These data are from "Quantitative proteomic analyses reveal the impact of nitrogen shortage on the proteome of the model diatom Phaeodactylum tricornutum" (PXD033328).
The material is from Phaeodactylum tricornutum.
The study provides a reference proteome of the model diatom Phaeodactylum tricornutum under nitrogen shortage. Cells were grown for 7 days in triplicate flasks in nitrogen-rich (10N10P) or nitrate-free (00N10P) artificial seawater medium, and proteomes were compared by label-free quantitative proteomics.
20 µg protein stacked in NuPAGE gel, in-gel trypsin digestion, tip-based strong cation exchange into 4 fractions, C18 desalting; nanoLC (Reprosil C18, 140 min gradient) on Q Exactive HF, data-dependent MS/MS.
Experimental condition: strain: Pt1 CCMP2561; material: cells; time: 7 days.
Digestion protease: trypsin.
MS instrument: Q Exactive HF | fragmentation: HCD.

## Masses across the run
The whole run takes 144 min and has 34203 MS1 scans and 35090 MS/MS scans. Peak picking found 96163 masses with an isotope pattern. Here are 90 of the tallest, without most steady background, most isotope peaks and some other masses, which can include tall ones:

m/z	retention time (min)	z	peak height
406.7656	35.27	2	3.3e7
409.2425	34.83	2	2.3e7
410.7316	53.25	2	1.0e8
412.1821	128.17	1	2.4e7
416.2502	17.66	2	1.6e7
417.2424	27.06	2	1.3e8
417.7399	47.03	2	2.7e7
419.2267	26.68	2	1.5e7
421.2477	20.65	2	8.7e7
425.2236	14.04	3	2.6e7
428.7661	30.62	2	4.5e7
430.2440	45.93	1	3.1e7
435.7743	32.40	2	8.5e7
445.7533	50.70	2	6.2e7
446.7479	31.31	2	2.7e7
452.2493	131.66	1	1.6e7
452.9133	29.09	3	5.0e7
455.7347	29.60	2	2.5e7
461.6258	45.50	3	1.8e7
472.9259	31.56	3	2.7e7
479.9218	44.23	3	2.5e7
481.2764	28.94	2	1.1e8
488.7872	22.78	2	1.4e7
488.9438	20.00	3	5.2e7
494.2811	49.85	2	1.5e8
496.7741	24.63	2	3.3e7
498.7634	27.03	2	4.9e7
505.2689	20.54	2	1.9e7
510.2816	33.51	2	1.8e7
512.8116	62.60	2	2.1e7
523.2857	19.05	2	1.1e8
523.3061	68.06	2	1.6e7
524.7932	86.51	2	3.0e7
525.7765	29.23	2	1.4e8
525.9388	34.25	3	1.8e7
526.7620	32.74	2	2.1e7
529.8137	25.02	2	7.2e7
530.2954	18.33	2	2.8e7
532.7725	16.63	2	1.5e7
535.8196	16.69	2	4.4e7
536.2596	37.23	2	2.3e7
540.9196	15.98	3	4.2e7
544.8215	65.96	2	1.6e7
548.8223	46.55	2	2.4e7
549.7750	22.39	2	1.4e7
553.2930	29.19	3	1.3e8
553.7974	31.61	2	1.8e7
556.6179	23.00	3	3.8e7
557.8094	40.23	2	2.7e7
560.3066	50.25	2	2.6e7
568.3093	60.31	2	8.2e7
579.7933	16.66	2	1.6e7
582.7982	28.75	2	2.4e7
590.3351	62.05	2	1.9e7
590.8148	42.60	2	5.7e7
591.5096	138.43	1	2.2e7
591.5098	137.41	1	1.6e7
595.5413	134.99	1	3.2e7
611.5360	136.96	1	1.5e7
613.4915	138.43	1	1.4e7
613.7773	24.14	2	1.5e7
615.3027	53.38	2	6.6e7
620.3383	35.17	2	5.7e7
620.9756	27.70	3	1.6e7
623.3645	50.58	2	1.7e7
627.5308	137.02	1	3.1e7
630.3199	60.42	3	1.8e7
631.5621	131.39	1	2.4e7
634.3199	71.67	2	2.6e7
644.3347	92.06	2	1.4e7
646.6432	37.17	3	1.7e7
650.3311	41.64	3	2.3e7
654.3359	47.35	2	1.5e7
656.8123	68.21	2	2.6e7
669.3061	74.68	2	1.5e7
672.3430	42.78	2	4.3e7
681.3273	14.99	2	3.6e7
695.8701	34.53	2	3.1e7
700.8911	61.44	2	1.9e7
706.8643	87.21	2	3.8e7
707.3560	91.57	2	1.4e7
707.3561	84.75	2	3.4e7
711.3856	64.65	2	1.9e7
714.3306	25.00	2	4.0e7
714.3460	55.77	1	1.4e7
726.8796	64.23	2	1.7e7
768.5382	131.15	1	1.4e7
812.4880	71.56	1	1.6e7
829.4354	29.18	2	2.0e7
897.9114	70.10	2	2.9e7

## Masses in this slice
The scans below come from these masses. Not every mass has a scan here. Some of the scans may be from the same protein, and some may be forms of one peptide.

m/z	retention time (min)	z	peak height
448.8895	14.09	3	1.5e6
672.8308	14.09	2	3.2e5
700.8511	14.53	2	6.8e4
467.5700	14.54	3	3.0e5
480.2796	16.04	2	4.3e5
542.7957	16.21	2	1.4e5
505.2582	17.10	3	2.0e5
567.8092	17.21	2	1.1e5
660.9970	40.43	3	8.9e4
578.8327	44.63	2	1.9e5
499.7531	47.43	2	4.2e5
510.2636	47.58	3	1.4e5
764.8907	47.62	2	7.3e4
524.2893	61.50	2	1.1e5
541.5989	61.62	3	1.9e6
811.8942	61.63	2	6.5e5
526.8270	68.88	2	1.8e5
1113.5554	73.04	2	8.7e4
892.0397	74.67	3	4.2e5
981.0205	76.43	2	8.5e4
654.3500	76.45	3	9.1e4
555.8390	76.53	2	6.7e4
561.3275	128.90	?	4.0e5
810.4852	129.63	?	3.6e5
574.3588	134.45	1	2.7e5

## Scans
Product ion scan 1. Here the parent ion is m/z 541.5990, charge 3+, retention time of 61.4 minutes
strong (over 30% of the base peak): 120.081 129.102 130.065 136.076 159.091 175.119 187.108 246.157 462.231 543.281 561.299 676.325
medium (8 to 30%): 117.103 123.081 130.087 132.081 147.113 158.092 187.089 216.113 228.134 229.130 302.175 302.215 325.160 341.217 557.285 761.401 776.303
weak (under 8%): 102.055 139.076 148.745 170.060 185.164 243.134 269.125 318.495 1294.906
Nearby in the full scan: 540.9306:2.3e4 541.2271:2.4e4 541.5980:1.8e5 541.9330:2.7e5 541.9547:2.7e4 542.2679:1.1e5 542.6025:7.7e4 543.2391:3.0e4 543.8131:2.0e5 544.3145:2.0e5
Suggested sequence: KLADEFGWDVSEAR
ID confidence: 90%
Protein: Tr-type G domain-containing protein (PHATRDRAFT_35766, B7FZ72)
Matched peaks:
175.119,y1
246.157,y2
462.231,y4
561.299,y5
676.325,y6
158.092,y1-NH3
229.130,y2-NH3
187.108,internal-VS
102.055,E immonium
120.081,F immonium
159.091,W immonium

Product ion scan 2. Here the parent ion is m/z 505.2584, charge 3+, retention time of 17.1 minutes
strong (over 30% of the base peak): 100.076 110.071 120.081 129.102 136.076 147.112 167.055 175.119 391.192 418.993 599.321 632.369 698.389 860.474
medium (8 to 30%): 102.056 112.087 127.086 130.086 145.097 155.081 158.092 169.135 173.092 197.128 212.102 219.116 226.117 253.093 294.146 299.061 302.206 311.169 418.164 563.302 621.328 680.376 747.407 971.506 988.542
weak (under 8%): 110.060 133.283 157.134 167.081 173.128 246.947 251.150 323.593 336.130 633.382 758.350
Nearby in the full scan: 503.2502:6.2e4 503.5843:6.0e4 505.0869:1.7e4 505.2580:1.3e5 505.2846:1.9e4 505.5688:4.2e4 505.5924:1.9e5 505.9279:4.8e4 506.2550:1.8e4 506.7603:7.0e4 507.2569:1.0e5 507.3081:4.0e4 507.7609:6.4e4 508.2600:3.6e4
Suggested sequence: ATTDHQLDKLTDR
ID confidence: 99%
Protein: ABC transporter domain-containing protein (PHATRDRAFT_31433, B7FRB6)
Matched peaks:
175.119,y1
391.192,y3
632.369,y5
747.407,y6
860.474,y7
988.542,y8
563.302,y9^2
173.092,b2
158.092,y1-NH3
971.506,y8-NH3
155.081,b2-H2O
145.097,a2
110.071,H immonium
112.087,R-NH3 immonium

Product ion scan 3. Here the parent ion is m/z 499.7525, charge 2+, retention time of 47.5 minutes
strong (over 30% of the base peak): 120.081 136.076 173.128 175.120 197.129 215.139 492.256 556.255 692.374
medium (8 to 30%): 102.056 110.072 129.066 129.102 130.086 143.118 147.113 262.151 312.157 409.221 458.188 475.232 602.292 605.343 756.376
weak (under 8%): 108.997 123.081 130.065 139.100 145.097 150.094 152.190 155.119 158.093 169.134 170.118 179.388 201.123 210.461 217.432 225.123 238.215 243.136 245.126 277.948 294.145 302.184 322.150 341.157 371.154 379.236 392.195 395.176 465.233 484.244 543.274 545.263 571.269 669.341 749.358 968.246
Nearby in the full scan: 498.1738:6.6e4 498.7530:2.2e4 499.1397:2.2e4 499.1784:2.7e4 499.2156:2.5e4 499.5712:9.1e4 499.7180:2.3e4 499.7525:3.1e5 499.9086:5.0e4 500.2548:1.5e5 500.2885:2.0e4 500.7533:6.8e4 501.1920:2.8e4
Suggested sequence: EISIM(ox)FSR
ID confidence: 99%
Protein: ABC transporter domain-containing protein (PHATRDRAFT_44756, B7FVI8)
Matched peaks:
175.120,y1
262.151,y2
409.221,y3
556.255,y4
669.341,y5
756.376,y6
243.136,b2
158.093,y1-NH3
245.126,y2-NH3
392.195,y3-NH3
492.256,y4-CH4SO
605.343,y5-CH4SO
692.374,y6-CH4SO
225.123,b2-H2O
312.157,b3-H2O
102.056,a1
215.139,a2
120.081,F immonium

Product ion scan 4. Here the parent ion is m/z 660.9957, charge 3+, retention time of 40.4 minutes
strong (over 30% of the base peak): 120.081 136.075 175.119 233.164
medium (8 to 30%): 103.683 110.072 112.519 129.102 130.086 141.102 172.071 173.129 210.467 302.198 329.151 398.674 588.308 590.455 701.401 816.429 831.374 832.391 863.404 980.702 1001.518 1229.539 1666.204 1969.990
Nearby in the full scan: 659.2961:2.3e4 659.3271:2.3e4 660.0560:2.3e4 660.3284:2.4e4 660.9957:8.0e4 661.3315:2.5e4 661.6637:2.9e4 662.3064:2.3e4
Suggested sequence: HPSSTLGNVSGQDLANEVR
ID confidence: 90%
Protein: Alanine racemase (PHATRDRAFT_47025, B7G271)
Matched peaks:
175.119,y1
588.308,y5
701.401,y6
816.429,y7
1001.518,y9
110.072,H immonium

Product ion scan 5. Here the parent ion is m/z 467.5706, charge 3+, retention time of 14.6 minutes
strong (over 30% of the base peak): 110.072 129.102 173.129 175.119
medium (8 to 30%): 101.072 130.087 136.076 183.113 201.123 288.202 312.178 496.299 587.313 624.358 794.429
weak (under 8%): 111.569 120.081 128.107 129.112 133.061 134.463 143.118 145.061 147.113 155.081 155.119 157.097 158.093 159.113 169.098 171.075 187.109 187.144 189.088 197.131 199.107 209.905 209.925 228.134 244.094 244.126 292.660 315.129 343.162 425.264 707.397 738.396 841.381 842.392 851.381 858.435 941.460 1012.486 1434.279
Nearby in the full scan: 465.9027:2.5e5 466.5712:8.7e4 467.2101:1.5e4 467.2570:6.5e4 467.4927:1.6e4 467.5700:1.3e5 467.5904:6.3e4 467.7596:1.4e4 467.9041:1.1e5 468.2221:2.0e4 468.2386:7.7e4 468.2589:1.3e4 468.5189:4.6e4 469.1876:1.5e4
Suggested sequence: TVVDQSM(ox)GAAIHR
ID confidence: 95%
Protein: polyribonucleotide nucleotidyltransferase (PHATRDRAFT_44863, B7FVX4)
Matched peaks:
175.119,y1
312.178,y2
425.264,y3
496.299,y4
624.358,y6
858.435,y8
201.123,b2
158.093,y1-NH3
707.397,y7-CH4SO
794.429,y8-CH4SO
183.113,b2-H2O
173.129,a2
244.094,internal-DQ
343.162,internal-VDQ
101.072,Q immonium
110.072,H immonium
129.112,R immonium

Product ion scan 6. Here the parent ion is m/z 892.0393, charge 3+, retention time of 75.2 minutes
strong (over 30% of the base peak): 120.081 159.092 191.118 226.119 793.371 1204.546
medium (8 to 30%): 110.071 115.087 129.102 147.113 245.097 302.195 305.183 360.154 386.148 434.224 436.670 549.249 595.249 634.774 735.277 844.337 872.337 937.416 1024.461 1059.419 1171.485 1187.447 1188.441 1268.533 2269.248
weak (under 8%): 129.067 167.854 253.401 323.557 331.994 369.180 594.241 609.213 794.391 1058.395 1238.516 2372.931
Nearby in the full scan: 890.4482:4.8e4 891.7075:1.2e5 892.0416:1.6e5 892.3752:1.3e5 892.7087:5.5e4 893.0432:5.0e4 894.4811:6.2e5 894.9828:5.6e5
Suggested sequence: AFPQC(cam)SFDHWEPM(ox)SGSPFDEGTK via the M+1 peak
ID confidence: 90%
Protein: Tr-type G domain-containing protein (PHATRDRAFT_35766, B7FZ72)
Matched peaks:
147.113,y1
305.183,y3
434.224,y4
549.249,y5
793.371,y7
937.416,y9
1024.461,y10
1171.485,y11
1268.533,y12
634.774,y12^2
129.102,y1-H2O
1204.546,y12-CH4SO
191.118,a2
226.119,internal-PQ
245.097,internal-PM(ox)
360.154,internal-PFD
386.148,internal-PQC(cam)
735.277,internal-PQC(cam)SFD
110.071,H immonium
120.081,F immonium
159.092,W immonium

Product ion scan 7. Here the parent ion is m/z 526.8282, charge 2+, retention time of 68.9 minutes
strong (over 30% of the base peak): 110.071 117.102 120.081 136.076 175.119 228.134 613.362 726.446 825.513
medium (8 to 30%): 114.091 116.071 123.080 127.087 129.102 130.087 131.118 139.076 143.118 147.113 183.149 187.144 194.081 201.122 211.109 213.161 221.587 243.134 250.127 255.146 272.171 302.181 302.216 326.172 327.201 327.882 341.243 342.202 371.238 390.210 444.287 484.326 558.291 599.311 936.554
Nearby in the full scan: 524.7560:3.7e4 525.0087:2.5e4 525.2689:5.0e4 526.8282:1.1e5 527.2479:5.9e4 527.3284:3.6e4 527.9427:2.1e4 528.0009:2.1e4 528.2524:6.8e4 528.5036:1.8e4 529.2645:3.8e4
Suggested sequence: VQVLELVPR
ID confidence: 99%
Protein: Beta-adaptin appendage C-terminal subdomain domain-containing protein (AP4beta, B7G374)
Matched peaks:
175.119,y1
272.171,y2
371.238,y3
484.326,y4
613.362,y5
726.446,y6
825.513,y7
228.134,b2
327.201,b3
255.146,y2-NH3
936.554,y8-NH3
211.109,b2-NH3
213.161,internal-VL
243.134,internal-LE
342.202,internal-VLE

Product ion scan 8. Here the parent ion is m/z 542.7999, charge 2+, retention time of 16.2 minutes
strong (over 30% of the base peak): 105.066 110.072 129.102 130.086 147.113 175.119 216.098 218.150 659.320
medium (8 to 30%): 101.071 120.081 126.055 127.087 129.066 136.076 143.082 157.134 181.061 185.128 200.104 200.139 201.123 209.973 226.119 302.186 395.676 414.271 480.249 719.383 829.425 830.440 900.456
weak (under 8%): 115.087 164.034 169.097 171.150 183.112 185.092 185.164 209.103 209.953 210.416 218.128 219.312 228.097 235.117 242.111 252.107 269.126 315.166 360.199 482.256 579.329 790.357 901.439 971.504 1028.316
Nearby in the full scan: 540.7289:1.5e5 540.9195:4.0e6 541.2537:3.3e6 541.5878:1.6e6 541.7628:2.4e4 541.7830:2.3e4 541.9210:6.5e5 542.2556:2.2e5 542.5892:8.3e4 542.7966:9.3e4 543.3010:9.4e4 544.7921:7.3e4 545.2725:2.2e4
Suggested sequence: LAAGLGNQGGAR
ID confidence: 90%
Protein: Uncharacterized protein (PTTT1_LOCUS22946, A0A8J9SW11)
Matched peaks:
175.119,y1
360.199,y4
659.320,y7
829.425,y9
900.456,y10
971.504,y11
185.128,b2
579.329,b7-H2O
157.134,a2
101.071,Q immonium

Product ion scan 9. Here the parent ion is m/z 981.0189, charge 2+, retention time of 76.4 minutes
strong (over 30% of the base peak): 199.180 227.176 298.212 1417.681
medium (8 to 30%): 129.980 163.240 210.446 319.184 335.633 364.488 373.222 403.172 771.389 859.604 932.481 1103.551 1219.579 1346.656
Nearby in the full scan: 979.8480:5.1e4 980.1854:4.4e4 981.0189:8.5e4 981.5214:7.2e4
Suggested sequence: LIAFVAQDDSLQVTSTPR
ID confidence: 90%
Protein: ABC transporter domain-containing protein (PHATRDRAFT_31433, B7FRB6)
Matched peaks:
373.222,y3
1103.551,y10
1346.656,y12
1417.681,y13
227.176,b2
298.212,b3
771.389,y7-NH3
199.180,a2

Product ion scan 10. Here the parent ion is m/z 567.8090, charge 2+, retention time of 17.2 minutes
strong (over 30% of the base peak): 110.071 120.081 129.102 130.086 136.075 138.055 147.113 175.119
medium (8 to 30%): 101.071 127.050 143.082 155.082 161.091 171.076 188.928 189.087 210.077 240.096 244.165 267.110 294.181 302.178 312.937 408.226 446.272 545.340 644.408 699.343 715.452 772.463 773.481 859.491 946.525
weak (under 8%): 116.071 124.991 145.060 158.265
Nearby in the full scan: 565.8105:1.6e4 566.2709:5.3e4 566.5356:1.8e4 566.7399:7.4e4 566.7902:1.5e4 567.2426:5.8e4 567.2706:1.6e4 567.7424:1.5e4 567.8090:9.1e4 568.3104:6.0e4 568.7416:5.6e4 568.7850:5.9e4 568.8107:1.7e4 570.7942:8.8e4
Suggested sequence: TSSSGAVVATVR
ID confidence: 99%
Protein: Beta-adaptin appendage C-terminal subdomain domain-containing protein (AP4beta, B7G374)
Matched peaks:
175.119,y1
446.272,y4
545.340,y5
644.408,y6
715.452,y7
772.463,y8
859.491,y9
946.525,y10
189.087,b2
171.076,b2-H2O
161.091,a2

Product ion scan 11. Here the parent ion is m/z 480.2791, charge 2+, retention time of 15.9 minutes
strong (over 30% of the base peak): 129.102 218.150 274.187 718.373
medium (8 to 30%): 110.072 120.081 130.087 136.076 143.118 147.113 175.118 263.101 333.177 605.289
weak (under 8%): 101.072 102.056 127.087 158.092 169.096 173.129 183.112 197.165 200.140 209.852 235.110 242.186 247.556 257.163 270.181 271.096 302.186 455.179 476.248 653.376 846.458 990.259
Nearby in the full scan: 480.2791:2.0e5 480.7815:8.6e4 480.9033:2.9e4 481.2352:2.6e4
Suggested sequence: IKIESDVR
ID confidence: 99%
Protein: a variant or close relative of ABC transporter domain-containing protein (PHATRDRAFT_31433, B7FRB6)
Matched peaks:
175.118,y1
274.187,y2
476.248,y4
605.289,y5
718.373,y6
846.458,y7
242.186,b2
158.092,y1-NH3
257.163,y2-NH3
102.056,E immonium

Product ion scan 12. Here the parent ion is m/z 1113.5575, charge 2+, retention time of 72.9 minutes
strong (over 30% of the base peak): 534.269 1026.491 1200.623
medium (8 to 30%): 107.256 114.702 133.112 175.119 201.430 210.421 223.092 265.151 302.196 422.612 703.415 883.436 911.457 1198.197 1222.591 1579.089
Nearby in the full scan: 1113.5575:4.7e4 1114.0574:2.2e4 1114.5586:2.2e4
Suggested sequence: YRVDTLYDGPLDDATATAIR
ID confidence: 90%
Protein: Tr-type G domain-containing protein (PHATRDRAFT_35766, B7FZ72)
Matched peaks:
175.119,y1
703.415,y7
1200.623,y12
534.269,b4
911.457,b7
1026.491,b8

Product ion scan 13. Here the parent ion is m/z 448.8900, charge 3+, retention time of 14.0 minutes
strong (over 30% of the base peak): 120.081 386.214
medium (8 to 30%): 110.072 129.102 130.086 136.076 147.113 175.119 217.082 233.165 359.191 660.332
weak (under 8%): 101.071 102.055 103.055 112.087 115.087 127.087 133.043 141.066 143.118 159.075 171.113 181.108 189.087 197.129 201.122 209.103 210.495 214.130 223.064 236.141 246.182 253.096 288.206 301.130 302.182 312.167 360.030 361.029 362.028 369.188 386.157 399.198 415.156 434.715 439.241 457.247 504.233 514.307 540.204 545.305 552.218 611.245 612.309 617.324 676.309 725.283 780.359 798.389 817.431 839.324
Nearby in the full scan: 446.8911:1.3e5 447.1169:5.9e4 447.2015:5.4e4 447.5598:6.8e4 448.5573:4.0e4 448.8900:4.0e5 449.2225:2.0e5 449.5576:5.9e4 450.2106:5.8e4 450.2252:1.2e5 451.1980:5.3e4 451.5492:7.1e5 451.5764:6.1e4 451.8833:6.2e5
Suggested sequence: FISEAHDANNVK
ID confidence: 99%
Protein: SAP domain-containing protein (PHATRDRAFT_48114, B7G614)
Matched peaks:
147.113,y1
246.182,y2
545.305,y5
660.332,y6
399.198,y7^2
434.715,y8^2
129.102,y1-H2O
130.086,y1-NH3
780.359,y7-NH3
233.165,a2
181.108,internal-AH-CO
189.087,internal-SE-CO
201.122,internal-IS
209.103,internal-AH
217.082,internal-SE
253.096,internal-HD
415.156,internal-DANN
102.055,E immonium
110.072,H immonium
120.081,F immonium

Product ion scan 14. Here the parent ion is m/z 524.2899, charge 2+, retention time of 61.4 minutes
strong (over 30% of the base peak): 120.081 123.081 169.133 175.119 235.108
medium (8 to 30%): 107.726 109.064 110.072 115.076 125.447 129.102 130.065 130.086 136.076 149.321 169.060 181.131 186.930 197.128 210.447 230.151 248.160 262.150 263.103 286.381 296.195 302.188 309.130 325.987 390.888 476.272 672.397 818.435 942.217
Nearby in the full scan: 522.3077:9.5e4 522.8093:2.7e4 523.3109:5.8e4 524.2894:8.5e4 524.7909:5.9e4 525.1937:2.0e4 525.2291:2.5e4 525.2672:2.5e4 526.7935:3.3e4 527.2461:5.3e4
Suggested sequence: FDIPVVETK
ID confidence: 95%
Protein: SAP domain-containing protein (PHATRDRAFT_48114, B7G614)
Matched peaks:
248.160,y2
476.272,y4
672.397,y6
263.103,b2
129.102,y1-H2O
130.086,y1-NH3
230.151,y2-H2O
235.108,a2
296.195,internal-PVV
120.081,F immonium

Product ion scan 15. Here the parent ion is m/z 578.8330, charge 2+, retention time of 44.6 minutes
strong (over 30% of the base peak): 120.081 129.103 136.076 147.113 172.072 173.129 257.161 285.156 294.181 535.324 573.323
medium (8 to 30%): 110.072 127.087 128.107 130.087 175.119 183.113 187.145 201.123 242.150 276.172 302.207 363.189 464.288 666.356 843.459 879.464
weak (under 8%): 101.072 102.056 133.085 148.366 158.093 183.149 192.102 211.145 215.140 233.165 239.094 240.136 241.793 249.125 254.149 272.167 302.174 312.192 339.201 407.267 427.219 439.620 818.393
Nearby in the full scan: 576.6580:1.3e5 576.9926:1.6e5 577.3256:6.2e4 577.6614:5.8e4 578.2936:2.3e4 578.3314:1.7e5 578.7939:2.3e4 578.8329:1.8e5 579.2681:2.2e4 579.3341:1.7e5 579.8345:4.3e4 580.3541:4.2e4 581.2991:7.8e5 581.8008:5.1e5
Suggested sequence: VTLNGVPLTDK
ID confidence: 98%
Protein: ABC transporter domain-containing protein (PHATRDRAFT_44756, B7FVI8)
Matched peaks:
147.113,y1
363.189,y3
573.323,y5
843.459,y8
201.123,b2
129.103,y1-H2O
130.087,y1-NH3
183.113,b2-H2O
173.129,a2
254.149,internal-GVP
285.156,internal-LNG
294.181,internal-PLT-H2O
312.192,internal-PLT
427.219,internal-PLTD

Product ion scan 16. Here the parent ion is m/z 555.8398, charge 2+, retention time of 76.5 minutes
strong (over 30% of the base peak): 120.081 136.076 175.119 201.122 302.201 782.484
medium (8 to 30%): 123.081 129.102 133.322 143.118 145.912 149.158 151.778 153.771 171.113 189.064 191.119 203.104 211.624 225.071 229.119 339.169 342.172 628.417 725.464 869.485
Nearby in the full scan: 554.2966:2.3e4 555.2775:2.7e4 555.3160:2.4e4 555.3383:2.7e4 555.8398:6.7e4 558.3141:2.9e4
Suggested sequence: DLVGPGGIILR via the M+1 peak
ID confidence: 99%
Protein: polyribonucleotide nucleotidyltransferase (PHATRDRAFT_44863, B7FVX4)
Matched peaks:
175.119,y1
628.417,y6
725.464,y7
782.484,y8
229.119,b2
201.122,a2
143.118,internal-GI-CO
171.113,internal-GI

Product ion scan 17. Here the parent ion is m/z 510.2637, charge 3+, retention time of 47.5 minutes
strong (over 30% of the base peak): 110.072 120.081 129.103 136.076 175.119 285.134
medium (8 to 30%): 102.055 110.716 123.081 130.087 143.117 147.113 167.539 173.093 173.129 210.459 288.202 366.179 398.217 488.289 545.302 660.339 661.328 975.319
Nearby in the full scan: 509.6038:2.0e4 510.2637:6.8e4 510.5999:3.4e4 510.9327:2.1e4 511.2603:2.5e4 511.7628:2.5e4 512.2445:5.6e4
Suggested sequence: FHLIASAEDQELR
ID confidence: 99%
Protein: Uncharacterized protein (PTTT1_LOCUS51702, A0A8J9SI80)
Matched peaks:
175.119,y1
288.202,y2
545.302,y4
285.134,b2
398.217,b3
102.055,E immonium
110.072,H immonium
120.081,F immonium

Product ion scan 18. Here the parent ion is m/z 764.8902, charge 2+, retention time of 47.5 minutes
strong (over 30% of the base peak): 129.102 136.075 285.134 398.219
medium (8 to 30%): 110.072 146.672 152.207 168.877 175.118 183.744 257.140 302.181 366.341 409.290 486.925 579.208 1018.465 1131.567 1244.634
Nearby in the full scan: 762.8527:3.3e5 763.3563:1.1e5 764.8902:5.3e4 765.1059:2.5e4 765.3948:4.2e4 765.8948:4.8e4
The same neutral mass as scan 17, at another charge and at about the same time. Recurring here: that scan's b2, b3 and y1.
Suggested sequence: FHLIASAEDQELR
ID confidence: 90%
Protein: Uncharacterized protein (PTTT1_LOCUS51702, A0A8J9SI80)
Matched peaks:
175.118,y1
1018.465,y9
1131.567,y10
1244.634,y11
285.134,b2
398.219,b3
257.140,a2
110.072,H immonium

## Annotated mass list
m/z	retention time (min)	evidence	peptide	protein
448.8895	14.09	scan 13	FISEAHDANNVK	SAP domain-containing protein (B7G614)
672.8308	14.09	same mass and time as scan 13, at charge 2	FISEAHDANNVK	SAP domain-containing protein (B7G614)
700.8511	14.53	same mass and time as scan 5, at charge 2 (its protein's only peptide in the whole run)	TVVDQSM(ox)GAAIHR	polyribonucleotide nucleotidyltransferase (B7FVX4) (rests on one peptide)
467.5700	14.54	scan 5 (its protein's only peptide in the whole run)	TVVDQSM(ox)GAAIHR	polyribonucleotide nucleotidyltransferase (B7FVX4) (rests on one peptide)
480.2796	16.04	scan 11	IKIESDVR	a variant or close relative of ABC transporter domain-containing protein (B7FRB6)
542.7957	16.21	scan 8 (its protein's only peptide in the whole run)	LAAGLGNQGGAR	Uncharacterized protein (A0A8J9SW11) (rests on one peptide)
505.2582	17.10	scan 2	ATTDHQLDKLTDR	ABC transporter domain-containing protein (B7FRB6)
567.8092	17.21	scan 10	TSSSGAVVATVR	AP4beta
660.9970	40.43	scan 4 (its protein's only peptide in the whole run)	HPSSTLGNVSGQDLANEVR	Alanine racemase (B7G271) (rests on one peptide)
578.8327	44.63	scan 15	VTLNGVPLTDK	ABC transporter domain-containing protein (B7FVI8)
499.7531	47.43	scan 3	EISIM(ox)FSR	ABC transporter domain-containing protein (B7FVI8)
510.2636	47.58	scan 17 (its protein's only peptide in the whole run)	FHLIASAEDQELR	Uncharacterized protein (A0A8J9SI80) (rests on one peptide)
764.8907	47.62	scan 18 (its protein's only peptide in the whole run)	FHLIASAEDQELR	Uncharacterized protein (A0A8J9SI80) (rests on one peptide)
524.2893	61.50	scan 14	FDIPVVETK	SAP domain-containing protein (B7G614)
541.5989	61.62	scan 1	KLADEFGWDVSEAR	Tr-type G domain-containing protein (B7FZ72)
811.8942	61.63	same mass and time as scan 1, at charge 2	KLADEFGWDVSEAR	Tr-type G domain-containing protein (B7FZ72)
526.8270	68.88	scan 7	VQVLELVPR	AP4beta
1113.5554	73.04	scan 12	YRVDTLYDGPLDDATATAIR	Tr-type G domain-containing protein (B7FZ72)
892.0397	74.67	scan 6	AFPQC(cam)SFDHWEPM(ox)SGSPFDEGTK via the M+1 peak	Tr-type G domain-containing protein (B7FZ72)
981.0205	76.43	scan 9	LIAFVAQDDSLQVTSTPR	ABC transporter domain-containing protein (B7FRB6)
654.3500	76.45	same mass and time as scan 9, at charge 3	LIAFVAQDDSLQVTSTPR	ABC transporter domain-containing protein (B7FRB6)
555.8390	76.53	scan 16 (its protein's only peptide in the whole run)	DLVGPGGIILR via the M+1 peak	polyribonucleotide nucleotidyltransferase (B7FVX4) (rests on one peptide)
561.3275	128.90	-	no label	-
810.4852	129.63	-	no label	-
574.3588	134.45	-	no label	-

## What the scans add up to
- Scans 1, 6 and 12: 3 peptides of Tr-type G domain-containing protein (PHATRDRAFT_35766, B7FZ72). These scans cover residues 335-354, 604-617 and 778-800 of its 828 residues.
- Scans 2, 9 and 11: 3 peptides of ABC transporter domain-containing protein (PHATRDRAFT_31433, B7FRB6) or of its close relatives.
- Scans 3 and 15: 2 peptides of ABC transporter domain-containing protein (PHATRDRAFT_44756, B7FVI8). These scans cover residues 108-118 and 352-359 of its 641 residues.
- Scans 5 and 16: 2 peptides of polyribonucleotide nucleotidyltransferase (PHATRDRAFT_44863, B7FVX4). These scans cover residues 407-419 and 810-820 of its 956 residues.
- Scans 7 and 10: 2 peptides of Beta-adaptin appendage C-terminal subdomain domain-containing protein (AP4beta, B7G374). These scans cover residues 243-251 and 273-284 of its 805 residues.
- Scans 13 and 14: 2 peptides of SAP domain-containing protein (PHATRDRAFT_48114, B7G614). These scans cover residues 102-113 and 131-139 of its 213 residues.